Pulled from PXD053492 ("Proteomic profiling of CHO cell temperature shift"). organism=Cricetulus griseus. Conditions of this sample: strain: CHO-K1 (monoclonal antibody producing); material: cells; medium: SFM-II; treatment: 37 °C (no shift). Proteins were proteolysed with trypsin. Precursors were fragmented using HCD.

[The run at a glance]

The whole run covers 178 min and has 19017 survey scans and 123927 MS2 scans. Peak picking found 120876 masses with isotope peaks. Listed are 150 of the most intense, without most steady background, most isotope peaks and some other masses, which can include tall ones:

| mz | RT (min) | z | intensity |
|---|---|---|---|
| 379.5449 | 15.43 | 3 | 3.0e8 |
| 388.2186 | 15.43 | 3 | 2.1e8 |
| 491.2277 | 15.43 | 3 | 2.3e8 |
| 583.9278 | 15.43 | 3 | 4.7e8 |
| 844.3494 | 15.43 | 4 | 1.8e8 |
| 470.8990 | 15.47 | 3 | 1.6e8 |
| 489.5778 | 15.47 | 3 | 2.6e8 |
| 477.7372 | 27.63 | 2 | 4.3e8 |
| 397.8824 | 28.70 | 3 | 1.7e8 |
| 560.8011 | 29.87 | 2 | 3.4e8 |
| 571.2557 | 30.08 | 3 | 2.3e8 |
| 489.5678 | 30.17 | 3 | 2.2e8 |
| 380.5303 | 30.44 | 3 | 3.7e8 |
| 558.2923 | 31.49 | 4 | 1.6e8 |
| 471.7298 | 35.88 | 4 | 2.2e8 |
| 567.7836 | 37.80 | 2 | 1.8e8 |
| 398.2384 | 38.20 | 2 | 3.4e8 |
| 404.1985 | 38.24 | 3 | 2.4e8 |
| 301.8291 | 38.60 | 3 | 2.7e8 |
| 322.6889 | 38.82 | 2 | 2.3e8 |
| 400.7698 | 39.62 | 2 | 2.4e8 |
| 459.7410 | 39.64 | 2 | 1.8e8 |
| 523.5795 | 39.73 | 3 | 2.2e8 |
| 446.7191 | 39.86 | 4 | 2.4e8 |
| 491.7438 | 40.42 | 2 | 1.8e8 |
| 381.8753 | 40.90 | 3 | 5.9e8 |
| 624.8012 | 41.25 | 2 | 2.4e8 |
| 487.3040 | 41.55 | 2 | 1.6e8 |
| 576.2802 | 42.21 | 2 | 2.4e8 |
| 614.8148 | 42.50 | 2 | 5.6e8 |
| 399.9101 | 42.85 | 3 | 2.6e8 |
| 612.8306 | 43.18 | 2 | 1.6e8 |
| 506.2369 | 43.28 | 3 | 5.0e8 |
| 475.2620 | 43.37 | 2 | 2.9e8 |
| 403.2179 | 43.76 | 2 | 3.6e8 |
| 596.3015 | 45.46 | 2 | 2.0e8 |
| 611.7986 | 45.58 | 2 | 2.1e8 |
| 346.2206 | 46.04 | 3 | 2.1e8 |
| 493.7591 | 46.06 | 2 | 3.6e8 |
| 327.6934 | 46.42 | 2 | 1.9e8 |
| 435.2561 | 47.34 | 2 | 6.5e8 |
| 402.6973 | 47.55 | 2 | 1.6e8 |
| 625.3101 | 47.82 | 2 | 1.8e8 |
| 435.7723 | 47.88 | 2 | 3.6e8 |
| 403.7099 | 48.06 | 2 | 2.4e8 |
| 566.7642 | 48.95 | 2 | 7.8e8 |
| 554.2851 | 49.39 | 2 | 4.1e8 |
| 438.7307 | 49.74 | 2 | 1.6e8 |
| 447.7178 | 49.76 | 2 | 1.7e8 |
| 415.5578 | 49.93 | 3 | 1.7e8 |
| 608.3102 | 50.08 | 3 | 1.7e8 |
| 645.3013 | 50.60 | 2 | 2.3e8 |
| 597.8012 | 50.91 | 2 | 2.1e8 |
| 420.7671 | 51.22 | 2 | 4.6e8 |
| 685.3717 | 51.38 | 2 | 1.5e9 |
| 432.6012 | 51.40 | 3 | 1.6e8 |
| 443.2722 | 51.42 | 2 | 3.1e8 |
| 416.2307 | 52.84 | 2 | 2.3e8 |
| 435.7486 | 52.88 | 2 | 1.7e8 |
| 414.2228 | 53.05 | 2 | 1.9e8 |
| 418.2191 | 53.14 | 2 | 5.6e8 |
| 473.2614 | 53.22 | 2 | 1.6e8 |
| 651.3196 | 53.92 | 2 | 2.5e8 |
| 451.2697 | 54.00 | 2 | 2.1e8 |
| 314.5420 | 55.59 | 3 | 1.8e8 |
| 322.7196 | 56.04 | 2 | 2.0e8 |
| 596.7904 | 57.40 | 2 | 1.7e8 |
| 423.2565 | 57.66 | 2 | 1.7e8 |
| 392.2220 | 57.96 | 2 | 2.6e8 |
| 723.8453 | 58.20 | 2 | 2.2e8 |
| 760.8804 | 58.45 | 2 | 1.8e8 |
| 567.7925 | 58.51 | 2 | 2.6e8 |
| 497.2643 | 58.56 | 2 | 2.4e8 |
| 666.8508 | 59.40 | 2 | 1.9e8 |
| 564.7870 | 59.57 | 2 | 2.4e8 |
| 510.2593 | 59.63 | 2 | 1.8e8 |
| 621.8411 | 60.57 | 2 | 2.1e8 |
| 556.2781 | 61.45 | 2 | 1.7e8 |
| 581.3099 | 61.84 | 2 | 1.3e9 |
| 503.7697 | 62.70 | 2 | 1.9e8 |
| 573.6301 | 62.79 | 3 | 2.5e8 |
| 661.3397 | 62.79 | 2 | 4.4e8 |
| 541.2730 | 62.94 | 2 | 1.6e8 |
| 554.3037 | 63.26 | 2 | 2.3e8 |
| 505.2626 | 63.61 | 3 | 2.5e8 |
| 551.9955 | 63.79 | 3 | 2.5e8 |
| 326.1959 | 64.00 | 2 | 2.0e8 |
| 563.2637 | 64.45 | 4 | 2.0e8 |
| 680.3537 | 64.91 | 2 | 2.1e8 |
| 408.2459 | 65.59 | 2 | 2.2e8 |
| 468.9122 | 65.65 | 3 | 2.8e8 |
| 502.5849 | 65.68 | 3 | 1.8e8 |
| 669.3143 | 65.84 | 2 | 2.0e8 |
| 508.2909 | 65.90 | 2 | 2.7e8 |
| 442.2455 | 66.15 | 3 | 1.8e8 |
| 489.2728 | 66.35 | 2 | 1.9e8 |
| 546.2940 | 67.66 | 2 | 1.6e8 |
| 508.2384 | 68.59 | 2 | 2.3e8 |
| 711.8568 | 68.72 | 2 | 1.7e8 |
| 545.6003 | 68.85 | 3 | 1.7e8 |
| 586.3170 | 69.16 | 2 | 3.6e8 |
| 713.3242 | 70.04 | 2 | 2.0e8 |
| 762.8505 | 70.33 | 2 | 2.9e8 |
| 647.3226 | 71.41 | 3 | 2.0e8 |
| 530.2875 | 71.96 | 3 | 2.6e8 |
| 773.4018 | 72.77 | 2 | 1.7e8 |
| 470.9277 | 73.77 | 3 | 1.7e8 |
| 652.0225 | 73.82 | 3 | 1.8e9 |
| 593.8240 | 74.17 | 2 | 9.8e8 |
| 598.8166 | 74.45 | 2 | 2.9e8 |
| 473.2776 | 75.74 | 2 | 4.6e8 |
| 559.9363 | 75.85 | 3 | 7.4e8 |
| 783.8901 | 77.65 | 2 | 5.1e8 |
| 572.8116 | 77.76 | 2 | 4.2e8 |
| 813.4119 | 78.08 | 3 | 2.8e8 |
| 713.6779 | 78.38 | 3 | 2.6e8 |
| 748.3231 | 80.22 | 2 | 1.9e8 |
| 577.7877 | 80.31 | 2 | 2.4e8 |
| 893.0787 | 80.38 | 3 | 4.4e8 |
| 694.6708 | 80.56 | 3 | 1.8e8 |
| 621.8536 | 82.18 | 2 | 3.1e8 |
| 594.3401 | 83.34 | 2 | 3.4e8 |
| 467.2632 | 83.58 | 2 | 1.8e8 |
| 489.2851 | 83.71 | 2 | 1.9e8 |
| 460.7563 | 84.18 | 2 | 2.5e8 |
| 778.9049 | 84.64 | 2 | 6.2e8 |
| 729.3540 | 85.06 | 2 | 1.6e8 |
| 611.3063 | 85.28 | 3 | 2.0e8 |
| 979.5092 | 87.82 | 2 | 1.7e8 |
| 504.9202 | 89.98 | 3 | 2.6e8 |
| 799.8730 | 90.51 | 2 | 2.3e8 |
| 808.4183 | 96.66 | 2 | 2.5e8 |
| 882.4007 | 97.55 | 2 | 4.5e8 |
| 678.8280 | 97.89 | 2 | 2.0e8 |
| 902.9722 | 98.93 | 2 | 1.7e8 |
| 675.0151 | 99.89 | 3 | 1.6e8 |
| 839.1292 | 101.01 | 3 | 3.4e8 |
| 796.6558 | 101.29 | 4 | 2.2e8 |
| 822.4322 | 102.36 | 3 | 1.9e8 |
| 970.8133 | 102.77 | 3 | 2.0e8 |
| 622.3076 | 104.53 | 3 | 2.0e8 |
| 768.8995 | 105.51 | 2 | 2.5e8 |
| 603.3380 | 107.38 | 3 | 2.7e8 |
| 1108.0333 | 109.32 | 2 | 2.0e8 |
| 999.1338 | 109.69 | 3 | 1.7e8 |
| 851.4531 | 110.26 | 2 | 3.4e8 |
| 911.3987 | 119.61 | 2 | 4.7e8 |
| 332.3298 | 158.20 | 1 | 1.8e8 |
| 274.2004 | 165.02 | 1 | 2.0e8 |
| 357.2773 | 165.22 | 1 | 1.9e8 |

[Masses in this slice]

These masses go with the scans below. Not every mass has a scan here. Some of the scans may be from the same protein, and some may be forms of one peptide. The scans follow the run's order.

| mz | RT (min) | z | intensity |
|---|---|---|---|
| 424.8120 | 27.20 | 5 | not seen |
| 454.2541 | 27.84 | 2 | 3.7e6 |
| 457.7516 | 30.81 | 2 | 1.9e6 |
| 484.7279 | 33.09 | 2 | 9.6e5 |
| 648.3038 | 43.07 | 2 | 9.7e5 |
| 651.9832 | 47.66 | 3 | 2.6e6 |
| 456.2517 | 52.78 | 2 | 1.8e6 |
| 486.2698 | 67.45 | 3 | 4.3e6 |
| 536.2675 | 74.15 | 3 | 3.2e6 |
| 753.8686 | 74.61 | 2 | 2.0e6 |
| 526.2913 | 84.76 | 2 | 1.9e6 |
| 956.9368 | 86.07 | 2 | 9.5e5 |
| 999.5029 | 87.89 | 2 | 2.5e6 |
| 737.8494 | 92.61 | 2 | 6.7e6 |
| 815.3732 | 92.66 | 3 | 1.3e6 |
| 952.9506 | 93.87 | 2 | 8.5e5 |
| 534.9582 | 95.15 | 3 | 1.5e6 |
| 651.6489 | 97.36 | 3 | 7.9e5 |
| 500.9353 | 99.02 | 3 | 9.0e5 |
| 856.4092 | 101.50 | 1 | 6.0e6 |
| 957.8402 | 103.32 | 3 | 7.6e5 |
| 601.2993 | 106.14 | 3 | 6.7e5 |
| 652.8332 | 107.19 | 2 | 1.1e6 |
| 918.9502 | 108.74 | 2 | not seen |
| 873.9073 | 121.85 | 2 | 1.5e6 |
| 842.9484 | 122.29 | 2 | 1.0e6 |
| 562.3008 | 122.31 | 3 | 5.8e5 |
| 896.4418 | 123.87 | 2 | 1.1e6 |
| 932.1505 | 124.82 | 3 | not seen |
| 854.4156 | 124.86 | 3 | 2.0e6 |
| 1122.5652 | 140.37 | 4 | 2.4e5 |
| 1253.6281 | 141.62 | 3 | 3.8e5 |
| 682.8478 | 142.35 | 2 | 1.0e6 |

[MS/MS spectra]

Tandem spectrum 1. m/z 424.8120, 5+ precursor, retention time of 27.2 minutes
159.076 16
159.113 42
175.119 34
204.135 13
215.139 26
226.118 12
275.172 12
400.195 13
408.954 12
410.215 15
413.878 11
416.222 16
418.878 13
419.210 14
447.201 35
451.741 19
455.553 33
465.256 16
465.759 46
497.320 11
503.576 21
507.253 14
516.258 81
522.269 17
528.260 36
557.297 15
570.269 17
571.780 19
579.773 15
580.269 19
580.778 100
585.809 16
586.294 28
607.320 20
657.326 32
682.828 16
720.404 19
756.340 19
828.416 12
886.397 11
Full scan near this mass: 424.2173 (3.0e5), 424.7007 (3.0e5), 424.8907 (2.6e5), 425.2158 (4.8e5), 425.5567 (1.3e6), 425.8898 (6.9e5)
Top hit: VASRPSSAPQFVHGNDHASR - 90%
Source protein: Guanine nucleotide-binding protein-like 3-like protein (H671_xg20642, A0A061HUT7)
Explained peaks: 175.119 = y1 | 756.340 = y7 | 447.201 = y8++ | 570.269 = y10++ | 682.828 = y12++ | 455.553 = y12+++

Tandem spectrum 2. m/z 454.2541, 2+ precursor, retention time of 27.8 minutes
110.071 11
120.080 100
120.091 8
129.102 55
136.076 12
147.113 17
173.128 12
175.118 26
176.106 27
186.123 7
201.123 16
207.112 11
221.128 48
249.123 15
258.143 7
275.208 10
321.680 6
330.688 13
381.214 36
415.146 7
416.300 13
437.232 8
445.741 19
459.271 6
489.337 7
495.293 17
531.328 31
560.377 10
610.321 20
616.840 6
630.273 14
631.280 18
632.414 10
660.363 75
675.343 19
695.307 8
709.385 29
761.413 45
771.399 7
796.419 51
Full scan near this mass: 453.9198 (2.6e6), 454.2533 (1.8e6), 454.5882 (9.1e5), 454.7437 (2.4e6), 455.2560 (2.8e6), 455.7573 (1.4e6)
Top hit: unknown

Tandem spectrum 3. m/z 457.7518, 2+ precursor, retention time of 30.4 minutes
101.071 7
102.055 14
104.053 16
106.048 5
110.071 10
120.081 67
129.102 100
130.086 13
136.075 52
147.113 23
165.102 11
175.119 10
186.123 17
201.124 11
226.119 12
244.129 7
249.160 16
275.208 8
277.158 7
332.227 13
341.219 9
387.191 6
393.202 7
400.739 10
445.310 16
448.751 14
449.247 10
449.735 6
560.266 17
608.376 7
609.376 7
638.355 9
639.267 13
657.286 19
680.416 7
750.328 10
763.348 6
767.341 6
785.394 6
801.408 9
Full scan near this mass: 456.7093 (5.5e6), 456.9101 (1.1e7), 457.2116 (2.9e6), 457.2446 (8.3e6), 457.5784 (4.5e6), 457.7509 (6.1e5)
Top hit: IYFTDKK - 95%
Source protein: Calnexin (H671_7g18220, A0A061I3K8)
Explained peaks: 147.113 = y1 | 275.208 = y2 | 638.355 = y5 | 801.408 = y6 | 277.158 = b2 | 129.102 = y1-H2O | 130.086 = y1-NH3 | 249.160 = a2 | 448.751 = precursor-H2O++ | 449.247 = precursor-NH3++ | 120.081 = imm. F | 136.075 = imm. Y

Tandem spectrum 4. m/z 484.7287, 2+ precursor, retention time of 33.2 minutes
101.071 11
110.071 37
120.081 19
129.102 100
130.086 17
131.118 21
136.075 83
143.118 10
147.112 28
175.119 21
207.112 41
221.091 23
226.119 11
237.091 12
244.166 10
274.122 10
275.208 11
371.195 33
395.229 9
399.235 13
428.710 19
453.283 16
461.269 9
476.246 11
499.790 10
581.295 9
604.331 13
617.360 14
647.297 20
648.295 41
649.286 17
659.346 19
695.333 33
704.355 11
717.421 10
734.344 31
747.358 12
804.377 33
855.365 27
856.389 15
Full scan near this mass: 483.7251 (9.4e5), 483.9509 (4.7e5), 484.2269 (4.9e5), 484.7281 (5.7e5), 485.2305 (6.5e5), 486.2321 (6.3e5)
Top hit: LC(cam)NGEFTK - 99%
Source protein: Alpha-tectorin (I79_019877, G3I8K2)
Explained peaks: 147.112 = y1 | 395.229 = y3 | 581.295 = y5 | 695.333 = y6 | 855.365 = y7 | 274.122 = b2 | 129.102 = y1-H2O | 130.086 = y1-NH3 | 120.081 = imm. F

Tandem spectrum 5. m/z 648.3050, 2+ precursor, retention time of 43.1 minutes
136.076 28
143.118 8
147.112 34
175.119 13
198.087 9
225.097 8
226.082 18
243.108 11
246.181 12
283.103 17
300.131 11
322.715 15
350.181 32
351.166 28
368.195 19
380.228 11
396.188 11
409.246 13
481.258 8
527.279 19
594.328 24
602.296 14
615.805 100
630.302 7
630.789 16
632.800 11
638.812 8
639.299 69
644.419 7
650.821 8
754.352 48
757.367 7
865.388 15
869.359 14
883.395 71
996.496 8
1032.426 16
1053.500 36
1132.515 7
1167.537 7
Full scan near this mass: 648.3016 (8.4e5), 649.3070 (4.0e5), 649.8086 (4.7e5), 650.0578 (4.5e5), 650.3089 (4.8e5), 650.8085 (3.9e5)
Top hit: QNGIEC(cam)GGAYVK - 99%
Source protein: Calnexin (H671_7g18220, A0A061I3K8)
Explained peaks: 147.112 = y1 | 246.181 = y2 | 409.246 = y3 | 594.328 = y6 | 754.352 = y7 | 883.395 = y8 | 996.496 = y9 | 1053.500 = y10 | 1167.537 = y11 | 243.108 = b2 | 300.131 = b3 | 865.388 = y8-H2O | 225.097 = b2-H2O | 226.082 = b2-NH3 | 283.103 = b3-NH3 | 396.188 = b4-NH3 | 869.359 = b9-H2O | 1032.426 = b10-H2O | 639.299 = precursor-H2O++ | 136.076 = imm. Y

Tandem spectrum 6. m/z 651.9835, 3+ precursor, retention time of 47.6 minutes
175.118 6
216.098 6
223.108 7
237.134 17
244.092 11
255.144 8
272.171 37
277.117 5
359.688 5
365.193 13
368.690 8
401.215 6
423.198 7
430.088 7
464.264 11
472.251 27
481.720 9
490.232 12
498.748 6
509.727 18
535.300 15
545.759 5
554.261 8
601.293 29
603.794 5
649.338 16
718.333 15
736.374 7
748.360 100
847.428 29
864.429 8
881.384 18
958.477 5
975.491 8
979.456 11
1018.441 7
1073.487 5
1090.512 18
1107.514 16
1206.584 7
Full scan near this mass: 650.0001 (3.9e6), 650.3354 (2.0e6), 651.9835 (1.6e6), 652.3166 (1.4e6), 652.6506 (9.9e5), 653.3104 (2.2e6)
Top hit: VHQVANSQDQVFEAEPR - 99%
Source protein: eEF1A lysine and N-terminal methyltransferase (Mettl13, G3GZJ7)
Explained peaks: 175.118 = y1 | 272.171 = y2 | 401.215 = y3 | 472.251 = y4 | 601.293 = y5 | 748.360 = y6 | 847.428 = y7 | 975.491 = y8 | 1090.512 = y9 | 545.759 = y9++ | 237.134 = b2 | 365.193 = b3 | 464.264 = b4 | 535.300 = b5 | 649.338 = b6 | 736.374 = b7 | 368.690 = b7++ | 864.429 = b8 | 979.456 = b9 | 490.232 = b9++ | 1107.514 = b10 | 554.261 = b10++ | 1206.584 = b11 | 603.794 = b11++ | 255.144 = y2-NH3 | 1073.487 = y9-NH3 | 359.688 = b7-H2O++ | 481.720 = b9-NH3++ | 216.098 = internal SQ | 244.092 = internal QD | 277.117 = internal FE

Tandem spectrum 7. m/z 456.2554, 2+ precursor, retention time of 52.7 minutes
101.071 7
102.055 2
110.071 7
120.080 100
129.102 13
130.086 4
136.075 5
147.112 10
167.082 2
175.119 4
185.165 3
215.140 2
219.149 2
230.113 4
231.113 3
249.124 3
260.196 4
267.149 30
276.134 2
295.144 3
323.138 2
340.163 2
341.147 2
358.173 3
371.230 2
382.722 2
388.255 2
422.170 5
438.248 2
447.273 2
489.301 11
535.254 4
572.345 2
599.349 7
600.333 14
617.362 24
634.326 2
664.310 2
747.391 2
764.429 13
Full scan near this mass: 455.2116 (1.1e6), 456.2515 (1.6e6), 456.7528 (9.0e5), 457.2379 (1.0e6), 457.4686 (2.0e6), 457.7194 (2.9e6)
Top hit: FFQTQIK - 90%
Source protein: Long-chain-fatty-acid--CoA ligase (Acsl5, A0A8C2MK35)
Explained peaks: 147.112 = y1 | 260.196 = y2 | 388.255 = y3 | 489.301 = y4 | 617.362 = y5 | 764.429 = y6 | 382.722 = y6++ | 295.144 = b2 | 129.102 = y1-H2O | 130.086 = y1-NH3 | 371.230 = y3-NH3 | 599.349 = y5-H2O | 600.333 = y5-NH3 | 267.149 = a2 | 230.113 = internal QT | 276.134 = internal FQ | 340.163 = internal QTQ-H2O | 358.173 = internal QTQ | 101.071 = imm. Q | 120.080 = imm. F

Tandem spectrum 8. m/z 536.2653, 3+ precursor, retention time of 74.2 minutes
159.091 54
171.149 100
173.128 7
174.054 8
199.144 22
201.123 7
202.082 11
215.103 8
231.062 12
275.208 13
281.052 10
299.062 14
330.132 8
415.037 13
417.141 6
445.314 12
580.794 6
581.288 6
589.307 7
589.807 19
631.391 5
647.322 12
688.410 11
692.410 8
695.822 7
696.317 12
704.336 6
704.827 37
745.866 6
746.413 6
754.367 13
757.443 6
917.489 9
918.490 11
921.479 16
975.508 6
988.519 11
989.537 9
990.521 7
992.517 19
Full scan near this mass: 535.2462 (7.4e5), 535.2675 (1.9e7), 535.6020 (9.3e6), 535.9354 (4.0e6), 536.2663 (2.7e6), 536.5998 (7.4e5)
Top hit: VVDDWANDGW(kyn)GLKK - 45%; VVDDW(kyn)ANDGWGLKK - 20%
Localization is not certain.
Source protein: Calnexin (H671_7g18220, A0A061I3K8), if the peptide is right
Explained peaks (first sequence): 275.208 = y2 | 445.314 = y4 | 692.410 = y6 | 921.479 = y8 | 992.517 = y9 | 589.807 = y10++ | 647.322 = y11++ | 704.827 = y12++ | 754.367 = y13++ | 199.144 = b2 | 580.794 = y10-H2O++ | 581.288 = y10-NH3++ | 695.822 = y12-H2O++ | 696.317 = y12-NH3++ | 171.149 = a2 | 215.103 = internal VD | 231.062 = internal DD | 330.132 = internal VDD | 417.141 = internal DDW | 159.091 = imm. W

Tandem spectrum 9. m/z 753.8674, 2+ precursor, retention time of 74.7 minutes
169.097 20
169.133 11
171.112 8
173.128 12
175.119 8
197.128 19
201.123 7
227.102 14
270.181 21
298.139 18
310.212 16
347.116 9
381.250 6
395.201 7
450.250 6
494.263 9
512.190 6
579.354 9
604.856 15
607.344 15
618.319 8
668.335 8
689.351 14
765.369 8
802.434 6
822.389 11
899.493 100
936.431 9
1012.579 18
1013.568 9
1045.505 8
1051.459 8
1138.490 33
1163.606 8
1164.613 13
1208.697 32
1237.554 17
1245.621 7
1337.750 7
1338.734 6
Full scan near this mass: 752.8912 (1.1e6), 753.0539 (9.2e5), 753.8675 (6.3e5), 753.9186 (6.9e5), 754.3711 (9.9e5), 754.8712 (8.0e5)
Top hit: GLVVSDNGPC(cam)LGYR - 99%
Source protein: Long-chain-fatty-acid--CoA ligase (Acsl5, A0A8C2MK35)
Explained peaks: 175.119 = y1 | 395.201 = y3 | 765.369 = y6 | 822.389 = y7 | 936.431 = y8 | 1051.459 = y9 | 1138.490 = y10 | 1237.554 = y11 | 171.112 = b2 | 270.181 = b3
Likely interfering peptide: APEPVLPLASAGGAGAK, charge 2, m/z 753.42; its peaks: 169.097 = b2 | 298.139 = b3 | 494.263 = b5 | 607.344 = b6 | 618.319 = y8 | 689.351 = y9 | 802.434 = y10 | 899.493 = y11 | 1012.579 = y12 | 1208.697 = y14

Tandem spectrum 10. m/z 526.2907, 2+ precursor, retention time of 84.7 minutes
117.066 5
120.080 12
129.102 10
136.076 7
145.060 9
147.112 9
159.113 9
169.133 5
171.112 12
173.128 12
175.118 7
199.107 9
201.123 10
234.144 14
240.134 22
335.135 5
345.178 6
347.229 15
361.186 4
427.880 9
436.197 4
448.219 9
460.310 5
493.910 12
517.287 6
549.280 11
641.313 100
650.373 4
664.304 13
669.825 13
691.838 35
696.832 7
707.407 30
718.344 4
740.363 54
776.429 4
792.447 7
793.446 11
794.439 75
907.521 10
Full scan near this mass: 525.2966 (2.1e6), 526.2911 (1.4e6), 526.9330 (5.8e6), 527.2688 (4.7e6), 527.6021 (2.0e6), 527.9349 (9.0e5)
Top hit: GSLSGW(kyn)ILSK - 90%
Source protein: Calnexin (H671_7g18220, A0A061I3K8)
Explained peaks: 147.112 = y1 | 234.144 = y2 | 347.229 = y3 | 460.310 = y4 | 707.407 = y6 | 794.439 = y7 | 907.521 = y8 | 145.060 = b2 | 345.178 = b4 | 129.102 = y1-H2O | 776.429 = y7-H2O | 240.134 = b3-H2O | 117.066 = a2 | 517.287 = precursor-H2O++ | 335.135 = internal SGW(kyn) | 361.186 = internal GW(kyn)I | 448.219 = internal LSGW(kyn)

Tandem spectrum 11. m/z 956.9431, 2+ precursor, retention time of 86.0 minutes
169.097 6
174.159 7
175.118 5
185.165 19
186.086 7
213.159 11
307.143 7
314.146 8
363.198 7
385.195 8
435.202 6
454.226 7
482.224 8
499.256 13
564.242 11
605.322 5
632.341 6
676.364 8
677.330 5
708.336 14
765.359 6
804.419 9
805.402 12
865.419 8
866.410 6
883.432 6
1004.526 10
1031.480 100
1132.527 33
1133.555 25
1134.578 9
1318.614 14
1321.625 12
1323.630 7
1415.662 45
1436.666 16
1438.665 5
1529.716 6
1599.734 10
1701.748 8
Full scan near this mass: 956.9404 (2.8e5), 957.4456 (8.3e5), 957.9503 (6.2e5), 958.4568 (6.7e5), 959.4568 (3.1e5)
Top hit: GQQYDGMESIQAELSTR - 90%
Source protein: eEF1A lysine and N-terminal methyltransferase (Mettl13, G3GZJ7)
Explained peaks: 175.118 = y1 | 363.198 = y3 | 605.322 = y5 | 676.364 = y6 | 804.419 = y7 | 1004.526 = y9 | 1321.625 = y12 | 1436.666 = y13 | 1599.734 = y14 | 186.086 = b2 | 314.146 = b3
Likely interfering peptide: VIGDNPWTPEQLEQC(cam)K, charge 2, m/z 957.45; its peaks: 213.159 = b2 | 307.143 = y2 | 435.202 = y3 | 564.242 = y4 | 677.330 = y5 | 883.432 = b8 | 1031.480 = y8 | 1132.527 = y9 | 1318.614 = y10 | 1415.662 = y11 | 1701.748 = y14

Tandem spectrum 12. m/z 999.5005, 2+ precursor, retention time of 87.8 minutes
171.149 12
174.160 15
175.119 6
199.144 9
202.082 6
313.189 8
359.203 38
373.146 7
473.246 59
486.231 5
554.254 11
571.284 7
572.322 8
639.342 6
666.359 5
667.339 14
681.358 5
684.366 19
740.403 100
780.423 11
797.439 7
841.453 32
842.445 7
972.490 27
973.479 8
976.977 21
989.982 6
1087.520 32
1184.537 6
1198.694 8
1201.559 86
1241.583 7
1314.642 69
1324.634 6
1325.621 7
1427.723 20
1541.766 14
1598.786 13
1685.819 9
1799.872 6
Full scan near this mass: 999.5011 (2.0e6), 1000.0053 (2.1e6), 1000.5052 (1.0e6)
Top hit: VVNSGNLLNDMTPAVNPSR - 99%
Source protein: Calnexin (H671_7g18220, A0A061I3K8)
Explained peaks: 175.119 = y1 | 359.203 = y3 | 473.246 = y4 | 572.322 = y5 | 740.403 = y7 | 841.453 = y8 | 972.490 = y9 | 1087.520 = y10 | 1201.559 = y11 | 1314.642 = y12 | 1427.723 = y13 | 1541.766 = y14 | 1598.786 = y15 | 1685.819 = y16 | 1799.872 = y17 | 199.144 = b2 | 313.189 = b3 | 571.284 = b6 | 684.366 = b7 | 797.439 = b8 | 1184.537 = y11-NH3 | 554.254 = b6-NH3 | 666.359 = b7-H2O | 667.339 = b7-NH3 | 780.423 = b8-NH3 | 1241.583 = b12-NH3 | 171.149 = a2 | 202.082 = internal NS | 373.146 = internal NSGN

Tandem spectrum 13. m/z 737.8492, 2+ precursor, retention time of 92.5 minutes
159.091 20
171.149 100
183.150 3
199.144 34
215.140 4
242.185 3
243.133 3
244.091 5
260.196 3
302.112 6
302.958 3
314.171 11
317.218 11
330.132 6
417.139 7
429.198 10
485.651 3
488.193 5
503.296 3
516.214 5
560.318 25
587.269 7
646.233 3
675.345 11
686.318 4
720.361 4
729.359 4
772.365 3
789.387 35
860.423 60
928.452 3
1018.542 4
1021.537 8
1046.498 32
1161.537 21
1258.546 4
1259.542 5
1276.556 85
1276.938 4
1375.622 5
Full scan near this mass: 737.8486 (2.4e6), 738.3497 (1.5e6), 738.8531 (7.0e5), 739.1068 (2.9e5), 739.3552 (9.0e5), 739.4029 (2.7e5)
Top hit: VVDDWANDGWGLK - 99%
Source protein: Calnexin (H671_7g18220, A0A061I3K8)
Explained peaks: 260.196 = y2 | 317.218 = y3 | 503.296 = y4 | 560.318 = y5 | 675.345 = y6 | 789.387 = y7 | 860.423 = y8 | 1046.498 = y9 | 1161.537 = y10 | 1276.556 = y11 | 1375.622 = y12 | 199.144 = b2 | 314.171 = b3 | 429.198 = b4 | 686.318 = b6 | 242.185 = y2-H2O | 772.365 = y7-NH3 | 1258.546 = y11-H2O | 171.149 = a2 | 302.112 = internal DW | 330.132 = internal VDD | 417.139 = internal DDW | 159.091 = imm. W | 1259.542 = y11-H2O M+1

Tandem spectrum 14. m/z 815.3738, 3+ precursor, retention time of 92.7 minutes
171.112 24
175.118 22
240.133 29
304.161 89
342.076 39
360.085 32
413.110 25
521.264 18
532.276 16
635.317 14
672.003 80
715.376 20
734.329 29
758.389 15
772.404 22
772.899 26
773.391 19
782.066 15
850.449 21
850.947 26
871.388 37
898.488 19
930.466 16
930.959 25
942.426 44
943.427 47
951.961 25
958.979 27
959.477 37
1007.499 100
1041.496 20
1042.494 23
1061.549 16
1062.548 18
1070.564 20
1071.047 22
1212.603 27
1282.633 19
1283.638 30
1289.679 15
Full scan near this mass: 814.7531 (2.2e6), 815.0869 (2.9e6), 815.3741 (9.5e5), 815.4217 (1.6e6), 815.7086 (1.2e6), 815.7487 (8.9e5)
Top hit: C(pyrocam)ESAPGC(cam)GVWQRPLIDNPNYK - 40%
Source protein: Calnexin (H671_7g18220, A0A061I3K8), if the peptide is right
Explained peaks: 521.264 = y4 | 635.317 = y5 | 772.404 = y12++ | 850.449 = y14++ | 930.466 = y15++ | 958.979 = y16++ | 1007.499 = y17++ | 360.085 = b3 | 959.477 = y8-NH3 | 342.076 = b3-H2O | 413.110 = b4-H2O | 772.899 = y12++ M+1 | 850.947 = y14++ M+1

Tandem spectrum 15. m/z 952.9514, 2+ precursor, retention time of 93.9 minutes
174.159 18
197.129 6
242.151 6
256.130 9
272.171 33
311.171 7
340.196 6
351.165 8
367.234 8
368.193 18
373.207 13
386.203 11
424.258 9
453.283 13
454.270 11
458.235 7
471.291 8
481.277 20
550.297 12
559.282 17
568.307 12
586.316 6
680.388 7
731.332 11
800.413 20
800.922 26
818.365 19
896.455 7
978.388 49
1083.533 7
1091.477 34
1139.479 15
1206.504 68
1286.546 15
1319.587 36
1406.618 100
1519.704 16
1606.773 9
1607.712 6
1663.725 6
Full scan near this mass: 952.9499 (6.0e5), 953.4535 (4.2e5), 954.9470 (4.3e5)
Top hit: AGLGSISLDLC(cam)SGDTGEPR - 99%
Source protein: eEF1A lysine and N-terminal methyltransferase (Mettl13, G3GZJ7)
Explained peaks: 272.171 = y2 | 458.235 = y4 | 559.282 = y5 | 731.332 = y7 | 818.365 = y8 | 978.388 = y9 | 1091.477 = y10 | 1206.504 = y11 | 1319.587 = y12 | 1406.618 = y13 | 1519.704 = y14 | 242.151 = b3 | 386.203 = b5 | 586.316 = b7 | 368.193 = b5-H2O | 481.277 = b6-H2O | 568.307 = b7-H2O

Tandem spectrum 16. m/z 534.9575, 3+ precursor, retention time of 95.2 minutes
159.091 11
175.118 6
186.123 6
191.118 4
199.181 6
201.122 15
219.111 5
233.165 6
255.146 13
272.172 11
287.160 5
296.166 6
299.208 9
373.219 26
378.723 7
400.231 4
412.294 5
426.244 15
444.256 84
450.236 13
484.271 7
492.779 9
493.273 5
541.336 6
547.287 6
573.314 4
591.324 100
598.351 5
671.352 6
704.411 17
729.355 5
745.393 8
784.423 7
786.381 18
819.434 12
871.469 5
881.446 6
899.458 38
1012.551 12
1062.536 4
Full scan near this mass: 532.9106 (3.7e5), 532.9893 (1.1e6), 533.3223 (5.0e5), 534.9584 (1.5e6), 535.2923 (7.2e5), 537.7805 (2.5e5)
Top hit: IGKLEGWDLFATPR - 99%
Source protein: NADH dehydrogenase [ubiquinone] 1 alpha subcomplex subunit 11 (A0A8C2MZV8)
Explained peaks: 175.118 = y1 | 272.172 = y2 | 373.219 = y3 | 444.256 = y4 | 591.324 = y5 | 296.166 = y5++ | 704.411 = y6 | 819.434 = y7 | 1062.536 = y9 | 745.393 = y13++ | 299.208 = b3 | 412.294 = b4 | 541.336 = b5 | 598.351 = b6 | 899.458 = b8 | 450.236 = b8++ | 1012.551 = b9 | 255.146 = y2-NH3 | 426.244 = y4-H2O | 573.314 = y5-H2O | 287.160 = y5-H2O++ | 881.446 = b8-H2O | 871.469 = a8 | 186.123 = internal GK | 191.118 = internal FA-CO | 219.111 = internal FA | 159.091 = imm. W

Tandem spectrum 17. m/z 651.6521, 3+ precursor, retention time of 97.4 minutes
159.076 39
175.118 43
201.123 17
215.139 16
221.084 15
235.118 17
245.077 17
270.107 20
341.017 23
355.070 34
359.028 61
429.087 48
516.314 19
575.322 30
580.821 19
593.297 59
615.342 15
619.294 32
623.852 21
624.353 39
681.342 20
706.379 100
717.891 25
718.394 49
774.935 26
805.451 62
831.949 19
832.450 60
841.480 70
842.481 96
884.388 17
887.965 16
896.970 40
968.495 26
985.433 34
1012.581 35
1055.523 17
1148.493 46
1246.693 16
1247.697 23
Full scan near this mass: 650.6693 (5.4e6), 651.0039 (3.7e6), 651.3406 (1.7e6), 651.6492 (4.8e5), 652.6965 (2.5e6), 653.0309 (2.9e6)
Top hit: KPGQGWDDTYVLSDMLK - 90%
Source protein: eEF1A lysine and N-terminal methyltransferase (Mettl13, G3GZJ7)
Explained peaks: 593.297 = y5 | 706.379 = y6 | 805.451 = y7 | 968.495 = y8 | 884.388 = b8 | 985.433 = b9 | 1148.493 = b10

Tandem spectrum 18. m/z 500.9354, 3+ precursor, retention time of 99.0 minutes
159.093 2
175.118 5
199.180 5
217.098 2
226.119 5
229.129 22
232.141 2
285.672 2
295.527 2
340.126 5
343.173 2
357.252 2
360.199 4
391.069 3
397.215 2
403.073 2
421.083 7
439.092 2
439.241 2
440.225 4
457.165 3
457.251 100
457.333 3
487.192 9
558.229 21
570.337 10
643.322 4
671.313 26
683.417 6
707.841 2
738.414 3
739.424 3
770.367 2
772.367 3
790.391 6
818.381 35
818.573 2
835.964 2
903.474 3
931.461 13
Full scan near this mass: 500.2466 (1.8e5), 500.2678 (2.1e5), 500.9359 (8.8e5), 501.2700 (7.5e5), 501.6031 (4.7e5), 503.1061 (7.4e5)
Top hit: DSHFAIFIIPQGR - 99%
Source protein: eEF1A lysine and N-terminal methyltransferase (Mettl13, G3GZJ7)
Explained peaks: 175.118 = y1 | 232.141 = y2 | 360.199 = y3 | 457.251 = y4 | 229.129 = y4++ | 570.337 = y5 | 285.672 = y5++ | 683.417 = y6 | 340.126 = b3 | 487.192 = b4 | 558.229 = b5 | 671.313 = b6 | 818.381 = b7 | 931.461 = b8 | 343.173 = y3-NH3 | 439.241 = y4-H2O | 440.225 = y4-NH3 | 643.322 = a6 | 790.391 = a7 | 903.474 = a8 | 226.119 = internal PQ

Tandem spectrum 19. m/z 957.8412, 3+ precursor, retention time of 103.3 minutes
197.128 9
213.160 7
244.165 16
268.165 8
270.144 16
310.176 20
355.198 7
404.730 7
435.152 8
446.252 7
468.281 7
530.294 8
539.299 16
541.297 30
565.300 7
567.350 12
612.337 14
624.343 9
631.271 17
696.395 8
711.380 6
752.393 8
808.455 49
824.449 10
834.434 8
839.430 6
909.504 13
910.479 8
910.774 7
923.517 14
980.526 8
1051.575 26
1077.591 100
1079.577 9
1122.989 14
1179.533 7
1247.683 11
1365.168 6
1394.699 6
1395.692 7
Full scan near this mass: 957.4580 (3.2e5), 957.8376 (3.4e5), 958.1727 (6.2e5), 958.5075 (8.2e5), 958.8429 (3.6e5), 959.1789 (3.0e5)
Top hit: VLSPAVEQVQPVMTSDLPATPVAPAEPK - 99%
Source protein: Coiled-coil and C2 domain-containing protein 1B (Cc2d1b, G3GVZ4)
Explained peaks: 244.165 = y2 | 541.297 = y5 | 612.337 = y6 | 808.455 = y8 | 404.730 = y8++ | 909.504 = y9 | 1077.591 = y11 | 539.299 = y11++ | 213.160 = b2 | 468.281 = b5 | 567.350 = b6 | 696.395 = b7 | 824.449 = b8 | 923.517 = b9 | 1051.575 = b10 | 355.198 = y3-H2O | 446.252 = y9-H2O++ | 530.294 = y11-H2O++ | 197.128 = internal PV | 268.165 = internal PAV | 270.144 = internal PAT | 435.152 = internal MTSD | 565.300 = internal PVAPAE | 631.271 = internal PVMTSD

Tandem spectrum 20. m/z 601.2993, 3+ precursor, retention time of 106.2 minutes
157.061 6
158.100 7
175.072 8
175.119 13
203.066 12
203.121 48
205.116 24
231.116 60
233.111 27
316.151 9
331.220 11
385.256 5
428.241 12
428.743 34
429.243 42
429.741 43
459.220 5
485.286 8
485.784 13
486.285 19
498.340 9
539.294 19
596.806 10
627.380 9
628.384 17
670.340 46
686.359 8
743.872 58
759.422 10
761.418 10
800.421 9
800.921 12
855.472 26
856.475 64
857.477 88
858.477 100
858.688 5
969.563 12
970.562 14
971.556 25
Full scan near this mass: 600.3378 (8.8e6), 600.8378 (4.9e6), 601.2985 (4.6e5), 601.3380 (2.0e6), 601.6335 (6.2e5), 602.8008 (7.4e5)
Top hit: SDIFFDNFIISGDRR - 99%
Source protein: Calnexin (H671_7g18220, A0A061I3K8)
Explained peaks: 175.119 = y1 | 331.220 = y2 | 539.294 = y9++ | 596.806 = y10++ | 670.340 = y11++ | 743.872 = y12++ | 800.421 = y13++ | 203.066 = b2 | 316.151 = b3 | 428.241 = y3-H2O | 686.359 = y6-NH3 | 175.072 = a2 | 800.921 = y13++ M+1

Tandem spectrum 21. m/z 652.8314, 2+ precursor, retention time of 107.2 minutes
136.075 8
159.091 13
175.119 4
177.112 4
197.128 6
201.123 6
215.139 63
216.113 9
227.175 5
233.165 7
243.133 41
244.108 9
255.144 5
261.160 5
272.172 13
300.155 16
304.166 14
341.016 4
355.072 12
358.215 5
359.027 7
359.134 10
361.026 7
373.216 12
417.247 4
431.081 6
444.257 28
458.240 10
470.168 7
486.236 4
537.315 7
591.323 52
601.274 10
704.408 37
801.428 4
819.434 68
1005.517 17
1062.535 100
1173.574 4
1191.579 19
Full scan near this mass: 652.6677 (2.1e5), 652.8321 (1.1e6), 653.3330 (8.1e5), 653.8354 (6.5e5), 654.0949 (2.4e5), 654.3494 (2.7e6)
Compared with scan 16, this peptide measures about 298.20 Da lighter. The peaks in common include that scan's y1, y2, y3, y4, y5, y6, y7 and y9. Moved by the same mass: scan 16's b5 to 243.133 (b2 here), b6 to 300.155 (b3 here).
Top hit: LEGWDLFATPR - 99%
Source protein: NADH dehydrogenase [ubiquinone] 1 alpha subcomplex subunit 11 (A0A8C2MZV8)
Explained peaks: 175.119 = y1 | 272.172 = y2 | 373.216 = y3 | 444.257 = y4 | 591.323 = y5 | 704.408 = y6 | 819.434 = y7 | 1005.517 = y8 | 1062.535 = y9 | 1191.579 = y10 | 243.133 = b2 | 300.155 = b3 | 486.236 = b4 | 255.144 = y2-NH3 | 801.428 = y7-H2O | 1173.574 = y10-H2O | 215.139 = a2 | 458.240 = a4 | 216.113 = internal GW-CO | 233.165 = internal LF-CO | 244.108 = internal GW | 261.160 = internal LF | 359.134 = internal GWD | 159.091 = imm. W

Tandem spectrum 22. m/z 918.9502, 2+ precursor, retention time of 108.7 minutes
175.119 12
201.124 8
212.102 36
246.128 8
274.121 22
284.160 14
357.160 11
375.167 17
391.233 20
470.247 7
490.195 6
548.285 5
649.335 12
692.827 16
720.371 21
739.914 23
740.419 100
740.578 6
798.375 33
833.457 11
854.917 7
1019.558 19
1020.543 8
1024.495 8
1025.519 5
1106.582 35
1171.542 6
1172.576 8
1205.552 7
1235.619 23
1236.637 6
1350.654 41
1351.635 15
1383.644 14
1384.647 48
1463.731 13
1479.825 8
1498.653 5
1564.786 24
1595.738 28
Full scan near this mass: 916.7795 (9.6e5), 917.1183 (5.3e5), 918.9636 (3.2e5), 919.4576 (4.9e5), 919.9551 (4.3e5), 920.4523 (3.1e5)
Top hit: KIPN(deam)PDFFEDLEPFK - 65%
Source protein: Calnexin (H671_7g18220, A0A061I3K8), if the peptide is right
Explained peaks: 391.233 = y3 | 1024.495 = y8 | 1383.644 = y11 | 1498.653 = y12 | 1595.738 = y13 | 798.375 = y13++ | 854.917 = y14++

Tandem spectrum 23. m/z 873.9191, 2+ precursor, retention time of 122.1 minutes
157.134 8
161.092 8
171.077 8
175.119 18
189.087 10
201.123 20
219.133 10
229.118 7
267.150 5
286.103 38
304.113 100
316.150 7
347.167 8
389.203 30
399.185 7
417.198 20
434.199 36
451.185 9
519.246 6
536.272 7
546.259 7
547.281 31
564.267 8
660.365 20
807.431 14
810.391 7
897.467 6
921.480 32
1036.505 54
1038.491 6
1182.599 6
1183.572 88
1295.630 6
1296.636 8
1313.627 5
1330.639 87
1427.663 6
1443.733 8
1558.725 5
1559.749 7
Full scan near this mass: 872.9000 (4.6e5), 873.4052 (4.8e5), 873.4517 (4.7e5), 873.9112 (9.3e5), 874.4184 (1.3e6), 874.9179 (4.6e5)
Top hit: TSDIFFDNFIISGDR - 99%
Source protein: Calnexin (H671_7g18220, A0A061I3K8)
Explained peaks: 175.119 = y1 | 347.167 = y3 | 434.199 = y4 | 547.281 = y5 | 660.365 = y6 | 807.431 = y7 | 921.480 = y8 | 1036.505 = y9 | 1183.572 = y10 | 1330.639 = y11 | 1443.733 = y12 | 189.087 = b2 | 304.113 = b3 | 417.198 = b4 | 564.267 = b5 | 171.077 = b2-H2O | 286.103 = b3-H2O | 399.185 = b4-H2O | 546.259 = b5-H2O | 1295.630 = b11-H2O | 161.092 = a2 | 389.203 = a4 | 536.272 = a5 | 201.123 = internal IS | 229.118 = internal DI | 316.150 = internal SDI | 1296.636 = b11-H2O M+1

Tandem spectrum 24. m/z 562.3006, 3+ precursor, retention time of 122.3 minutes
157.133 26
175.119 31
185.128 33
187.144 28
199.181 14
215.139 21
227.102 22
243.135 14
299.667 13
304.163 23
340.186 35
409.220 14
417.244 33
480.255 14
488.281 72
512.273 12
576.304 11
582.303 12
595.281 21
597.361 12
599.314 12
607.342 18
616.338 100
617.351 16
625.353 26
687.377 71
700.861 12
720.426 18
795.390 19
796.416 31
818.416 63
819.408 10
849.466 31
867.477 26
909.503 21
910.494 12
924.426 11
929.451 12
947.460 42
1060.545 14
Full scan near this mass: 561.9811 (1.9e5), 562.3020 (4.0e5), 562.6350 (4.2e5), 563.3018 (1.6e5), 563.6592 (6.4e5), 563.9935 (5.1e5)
Top hit: LATPELLEMAQALER - 99%
Source protein: eEF1A lysine and N-terminal methyltransferase (Mettl13, G3GZJ7)
Explained peaks: 175.119 = y1 | 304.163 = y2 | 417.244 = y3 | 488.281 = y4 | 616.338 = y5 | 687.377 = y6 | 818.416 = y7 | 947.460 = y8 | 1060.545 = y9 | 185.128 = b2 | 512.273 = b5 | 625.353 = b6 | 867.477 = b8 | 599.314 = y5-NH3 | 299.667 = y5-H2O++ | 929.451 = y8-H2O | 607.342 = b6-H2O | 720.426 = b7-H2O | 849.466 = b8-H2O | 157.133 = a2 | 597.361 = a6 | 215.139 = internal EL-CO | 227.102 = internal PE | 243.135 = internal EL | 340.186 = internal PEL

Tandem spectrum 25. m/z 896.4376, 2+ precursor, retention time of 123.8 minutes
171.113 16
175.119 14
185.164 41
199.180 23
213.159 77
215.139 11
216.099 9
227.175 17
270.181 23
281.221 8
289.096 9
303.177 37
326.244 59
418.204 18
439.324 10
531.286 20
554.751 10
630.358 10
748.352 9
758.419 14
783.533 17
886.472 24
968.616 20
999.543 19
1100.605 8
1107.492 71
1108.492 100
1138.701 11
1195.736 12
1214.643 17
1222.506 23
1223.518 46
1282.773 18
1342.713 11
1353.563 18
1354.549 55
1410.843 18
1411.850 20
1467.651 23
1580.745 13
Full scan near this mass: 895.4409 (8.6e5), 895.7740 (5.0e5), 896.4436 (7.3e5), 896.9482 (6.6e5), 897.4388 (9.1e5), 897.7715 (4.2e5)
Top hit: IVIIMDPFDDDLTER - 90%
Source protein: Long-chain-fatty-acid--CoA ligase (Acsl5, A0A8C2MK35)
Explained peaks: 175.119 = y1 | 748.352 = y6 | 1107.492 = y9 | 1222.506 = y10 | 1353.563 = y11 | 213.159 = b2 | 326.244 = b3 | 439.324 = b4 | 185.164 = a2
Likely interfering peptide: ELC(cam)QSC(cam)ATVQGLQNTLQQVLDQR, charge 3, m/z 897.10; its peaks: 303.177 = y2 | 418.204 = y3 | 531.286 = y4 | 630.358 = y5 | 758.419 = y6 | 886.472 = y7 | 1100.605 = y9 | 1214.643 = y10 | 1342.713 = y11

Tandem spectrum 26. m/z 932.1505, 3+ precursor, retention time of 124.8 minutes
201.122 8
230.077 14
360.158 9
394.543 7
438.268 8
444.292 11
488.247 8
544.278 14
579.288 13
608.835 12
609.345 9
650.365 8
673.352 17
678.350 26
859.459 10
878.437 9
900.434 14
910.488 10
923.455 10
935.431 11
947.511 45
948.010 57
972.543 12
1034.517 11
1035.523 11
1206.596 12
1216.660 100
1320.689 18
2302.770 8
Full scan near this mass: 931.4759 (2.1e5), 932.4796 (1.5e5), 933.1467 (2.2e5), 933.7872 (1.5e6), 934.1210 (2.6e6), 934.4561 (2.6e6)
Top hit: VMELAPAGMPPQQQVPFLSVGGDIGVR via the M+1 peak - 90%
Source protein: eEF1A lysine and N-terminal methyltransferase (Mettl13, G3GZJ7)
Explained peaks: 444.292 = y4 | 859.459 = y9 | 972.543 = y10 | 1216.660 = y12 | 608.835 = y12++ | 947.511 = y18++ | 360.158 = b3 | 544.278 = b5 | 900.434 = b9 | 201.122 = internal LS | 230.077 = internal GGD | 579.288 = internal PPQQQ | 678.350 = internal PPQQQV | 948.010 = y18++ M+1

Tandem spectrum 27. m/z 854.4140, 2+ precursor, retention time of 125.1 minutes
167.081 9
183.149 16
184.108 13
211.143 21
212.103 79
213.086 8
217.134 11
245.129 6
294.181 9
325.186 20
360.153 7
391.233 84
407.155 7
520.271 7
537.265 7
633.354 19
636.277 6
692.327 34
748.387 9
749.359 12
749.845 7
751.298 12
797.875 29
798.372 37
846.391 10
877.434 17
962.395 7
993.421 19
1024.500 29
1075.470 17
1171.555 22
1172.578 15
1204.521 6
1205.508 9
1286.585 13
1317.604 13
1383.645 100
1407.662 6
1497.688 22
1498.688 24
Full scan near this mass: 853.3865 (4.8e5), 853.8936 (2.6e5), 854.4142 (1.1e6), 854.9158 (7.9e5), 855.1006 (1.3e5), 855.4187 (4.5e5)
Top hit: IPNPDFFEDLEPFK - 99%
Source protein: Calnexin (H671_7g18220, A0A061I3K8)
Explained peaks: 294.181 = y2 | 391.233 = y3 | 520.271 = y4 | 633.354 = y5 | 748.387 = y6 | 877.434 = y7 | 1024.500 = y8 | 1171.555 = y9 | 1286.585 = y10 | 1383.645 = y11 | 692.327 = y11++ | 1497.688 = y12 | 749.359 = y12++ | 797.875 = y13++ | 211.143 = b2 | 325.186 = b3 | 537.265 = b5 | 1075.470 = b9 | 1317.604 = b11 | 183.149 = a2 | 184.108 = internal PN-CO | 212.103 = internal PN | 213.086 = internal PD | 217.134 = internal PF-CO | 245.129 = internal PF | 360.153 = internal PDF | 798.372 = y13++ M+1 | 1498.688 = y12 M+1

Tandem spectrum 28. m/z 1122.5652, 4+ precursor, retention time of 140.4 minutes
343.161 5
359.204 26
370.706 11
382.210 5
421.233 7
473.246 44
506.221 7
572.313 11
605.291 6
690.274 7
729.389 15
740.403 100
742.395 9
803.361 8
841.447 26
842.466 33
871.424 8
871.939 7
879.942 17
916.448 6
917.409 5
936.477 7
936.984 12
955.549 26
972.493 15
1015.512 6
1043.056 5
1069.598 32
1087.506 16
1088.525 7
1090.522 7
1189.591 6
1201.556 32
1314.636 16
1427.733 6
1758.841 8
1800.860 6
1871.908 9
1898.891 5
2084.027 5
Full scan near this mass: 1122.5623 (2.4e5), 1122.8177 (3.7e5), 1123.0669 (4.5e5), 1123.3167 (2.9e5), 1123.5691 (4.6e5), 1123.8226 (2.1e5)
Relative to scan 12, the neutral mass is about 2489.25 Da heavier. The peaks in common include that scan's y5, y7, y8, y9, y10, y11, y12 and y13.
Top hit: THLYTLILNPDNSFEILVDQYVVNSGNLLNDMTPAVNPSR - 90%
Source protein: Calnexin (H671_7g18220, A0A061I3K8)
Explained peaks: 359.204 = y3 | 473.246 = y4 | 572.313 = y5 | 740.403 = y7 | 370.706 = y7++ | 841.447 = y8 | 421.233 = y8++ | 972.493 = y9 | 1087.506 = y10 | 1201.556 = y11 | 1314.636 = y12 | 1427.733 = y13 | 729.389 = b6 | 842.466 = b7 | 955.549 = b8 | 1069.598 = b9 | 1758.841 = b15 | 879.942 = b15++ | 936.477 = b16++ | 871.424 = b15-NH3++ | 343.161 = internal VDQ | 382.210 = internal PAVN | 506.221 = internal VDQY | 690.274 = internal PDNSFE | 936.984 = b16++ M+1

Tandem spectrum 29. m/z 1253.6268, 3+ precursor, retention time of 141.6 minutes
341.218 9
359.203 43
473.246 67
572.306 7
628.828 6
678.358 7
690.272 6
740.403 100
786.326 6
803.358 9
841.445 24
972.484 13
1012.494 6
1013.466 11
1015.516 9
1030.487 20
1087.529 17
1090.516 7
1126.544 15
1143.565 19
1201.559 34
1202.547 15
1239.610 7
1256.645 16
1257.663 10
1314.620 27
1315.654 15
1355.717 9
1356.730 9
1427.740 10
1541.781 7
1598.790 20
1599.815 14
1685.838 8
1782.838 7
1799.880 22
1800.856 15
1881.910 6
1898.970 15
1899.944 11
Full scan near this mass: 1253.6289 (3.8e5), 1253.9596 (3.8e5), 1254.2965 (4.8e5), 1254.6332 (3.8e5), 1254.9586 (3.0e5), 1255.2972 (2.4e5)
Relative to scan 28, the neutral mass is about 728.37 Da lighter. The peaks in common include scan 28's y4, y5, y7, y8, y9, y10, y11 and y13. Moved by the same mass: that scan's b9 to 341.218 (b3 here), b15 to 1030.487 (b9 here).
Top hit: ILNPDNSFEILVDQYVVNSGNLLNDMTPAVNPSR - 99%
Source protein: Calnexin (H671_7g18220, A0A061I3K8)
Explained peaks: 359.203 = y3 | 473.246 = y4 | 572.306 = y5 | 740.403 = y7 | 841.445 = y8 | 972.484 = y9 | 1087.529 = y10 | 1201.559 = y11 | 1427.740 = y13 | 1541.781 = y14 | 1685.838 = y16 | 1799.880 = y17 | 1898.970 = y18 | 341.218 = b3 | 1030.487 = b9 | 1143.565 = b10 | 1256.645 = b11 | 1355.717 = b12 | 1598.790 = b14 | 1782.838 = y17-NH3 | 1881.910 = y18-NH3 | 1013.466 = b9-NH3 | 1126.544 = b10-NH3 | 1239.610 = b11-NH3 | 690.272 = internal PDNSFE | 1356.730 = b12 M+1

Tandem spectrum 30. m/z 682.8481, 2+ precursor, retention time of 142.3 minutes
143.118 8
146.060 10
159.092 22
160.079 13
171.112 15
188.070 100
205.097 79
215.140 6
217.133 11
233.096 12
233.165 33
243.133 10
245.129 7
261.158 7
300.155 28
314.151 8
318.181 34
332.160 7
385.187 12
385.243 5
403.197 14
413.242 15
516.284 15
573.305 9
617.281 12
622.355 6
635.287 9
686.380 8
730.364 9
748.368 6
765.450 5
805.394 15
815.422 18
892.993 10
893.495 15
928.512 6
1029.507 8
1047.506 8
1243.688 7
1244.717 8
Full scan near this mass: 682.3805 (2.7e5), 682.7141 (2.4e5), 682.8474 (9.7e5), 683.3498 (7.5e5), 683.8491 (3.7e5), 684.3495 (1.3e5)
Top hit: MTPFSAIGLELW - 99%
Source protein: Calnexin (H671_7g18220, A0A061I3K8)
Explained peaks: 205.097 = y1 | 318.181 = y2 | 233.096 = b2 | 635.287 = b6 | 748.368 = b7 | 805.394 = b8 | 1047.506 = b10 | 617.281 = b6-H2O | 730.364 = b7-H2O | 1029.507 = b10-H2O | 300.155 = internal GLE | 314.151 = internal PFS-H2O | 332.160 = internal PFS | 403.197 = internal PFSA | 413.242 = internal IGLE | 516.284 = internal PFSAI | 573.305 = internal PFSAIG | 159.092 = imm. W

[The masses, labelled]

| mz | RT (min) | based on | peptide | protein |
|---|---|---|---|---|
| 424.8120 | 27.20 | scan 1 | VASRPSSAPQFVHGNDHASR | Guanine nucleotide-binding protein-like 3-like protein (A0A061HUT7) |
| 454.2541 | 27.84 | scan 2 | unassigned | - |
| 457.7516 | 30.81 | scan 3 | IYFTDKK | Calnexin (A0A061I3K8) |
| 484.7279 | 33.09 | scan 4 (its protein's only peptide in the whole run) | LC(cam)NGEFTK | Alpha-tectorin (G3I8K2) (rests on one peptide) |
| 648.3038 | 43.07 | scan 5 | QNGIEC(cam)GGAYVK | Calnexin (A0A061I3K8) |
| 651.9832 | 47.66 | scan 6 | VHQVANSQDQVFEAEPR | Mettl13 |
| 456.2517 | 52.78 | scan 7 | FFQTQIK | Acsl5 |
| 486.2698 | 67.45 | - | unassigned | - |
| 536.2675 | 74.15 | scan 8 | VVDDWANDGW(kyn)GLKK (only a guess) | Calnexin (A0A061I3K8), if the peptide is right |
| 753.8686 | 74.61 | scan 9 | GLVVSDNGPC(cam)LGYR | Acsl5 |
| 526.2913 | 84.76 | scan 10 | GSLSGW(kyn)ILSK | Calnexin (A0A061I3K8) |
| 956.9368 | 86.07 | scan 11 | GQQYDGMESIQAELSTR | Mettl13 |
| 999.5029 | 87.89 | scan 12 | VVNSGNLLNDMTPAVNPSR | Calnexin (A0A061I3K8) |
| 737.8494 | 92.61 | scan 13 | VVDDWANDGWGLK | Calnexin (A0A061I3K8) |
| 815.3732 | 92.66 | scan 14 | C(pyrocam)ESAPGC(cam)GVWQRPLIDNPNYK (only a guess) | Calnexin (A0A061I3K8), if the peptide is right |
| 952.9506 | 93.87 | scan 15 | AGLGSISLDLC(cam)SGDTGEPR | Mettl13 |
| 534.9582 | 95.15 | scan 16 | IGKLEGWDLFATPR | NADH dehydrogenase [ubiquinone] 1 alpha subcomplex subunit 11 (A0A8C2MZV8) |
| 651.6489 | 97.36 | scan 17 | KPGQGWDDTYVLSDMLK | Mettl13 |
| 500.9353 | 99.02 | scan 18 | DSHFAIFIIPQGR | Mettl13 |
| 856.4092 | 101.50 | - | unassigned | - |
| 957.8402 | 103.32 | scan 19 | VLSPAVEQVQPVMTSDLPATPVAPAEPK | Cc2d1b |
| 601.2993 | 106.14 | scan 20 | SDIFFDNFIISGDRR | Calnexin (A0A061I3K8) |
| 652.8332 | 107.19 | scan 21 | LEGWDLFATPR | NADH dehydrogenase [ubiquinone] 1 alpha subcomplex subunit 11 (A0A8C2MZV8) |
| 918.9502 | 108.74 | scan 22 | KIPN(deam)PDFFEDLEPFK (uncertain) | Calnexin (A0A061I3K8), if the peptide is right |
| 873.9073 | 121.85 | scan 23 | TSDIFFDNFIISGDR | Calnexin (A0A061I3K8) |
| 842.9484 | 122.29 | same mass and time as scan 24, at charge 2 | LATPELLEMAQALER | Mettl13 |
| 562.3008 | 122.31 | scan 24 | LATPELLEMAQALER | Mettl13 |
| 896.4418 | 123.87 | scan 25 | IVIIMDPFDDDLTER | Acsl5 |
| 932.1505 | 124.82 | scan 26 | VMELAPAGMPPQQQVPFLSVGGDIGVR via the M+1 peak | Mettl13 |
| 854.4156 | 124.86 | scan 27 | IPNPDFFEDLEPFK | Calnexin (A0A061I3K8) |
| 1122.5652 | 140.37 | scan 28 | THLYTLILNPDNSFEILVDQYVVNSGNLLNDMTPAVNPSR | Calnexin (A0A061I3K8) |
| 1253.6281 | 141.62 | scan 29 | ILNPDNSFEILVDQYVVNSGNLLNDMTPAVNPSR | Calnexin (A0A061I3K8) |
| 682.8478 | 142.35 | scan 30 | MTPFSAIGLELW | Calnexin (A0A061I3K8) |

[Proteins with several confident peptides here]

- Scans 3, 5, 10, 12, 13, 20, 23, 27, 28, 29 and 30: 11 peptides of Calnexin (H671_7g18220, A0A061I3K8). These scans cover residues 79-88, 156-167, 229-275, 403-428 and 431-459 of its 1479 residues. Scans 8, 14 and 22 may belong here too.
- Scans 6, 11, 15, 17, 18, 24 and 26: 7 peptides of eEF1A lysine and N-terminal methyltransferase (Mettl13, G3GZJ7). These scans cover residues 183-199, 263-281, 297-309, 341-384, 660-674 and 678-694 of its 699 residues.
- Scans 7, 9 and 25: 3 peptides of Long-chain-fatty-acid--CoA ligase (Acsl5, A0A8C2MK35). These scans cover residues 84-97, 208-222 and 669-675 of its 683 residues.
- Scans 16 and 21: 2 peptides of NADH dehydrogenase [ubiquinone] 1 alpha subcomplex subunit 11 (A0A8C2MZV8). These scans cover residues 129-142 of its 143 residues.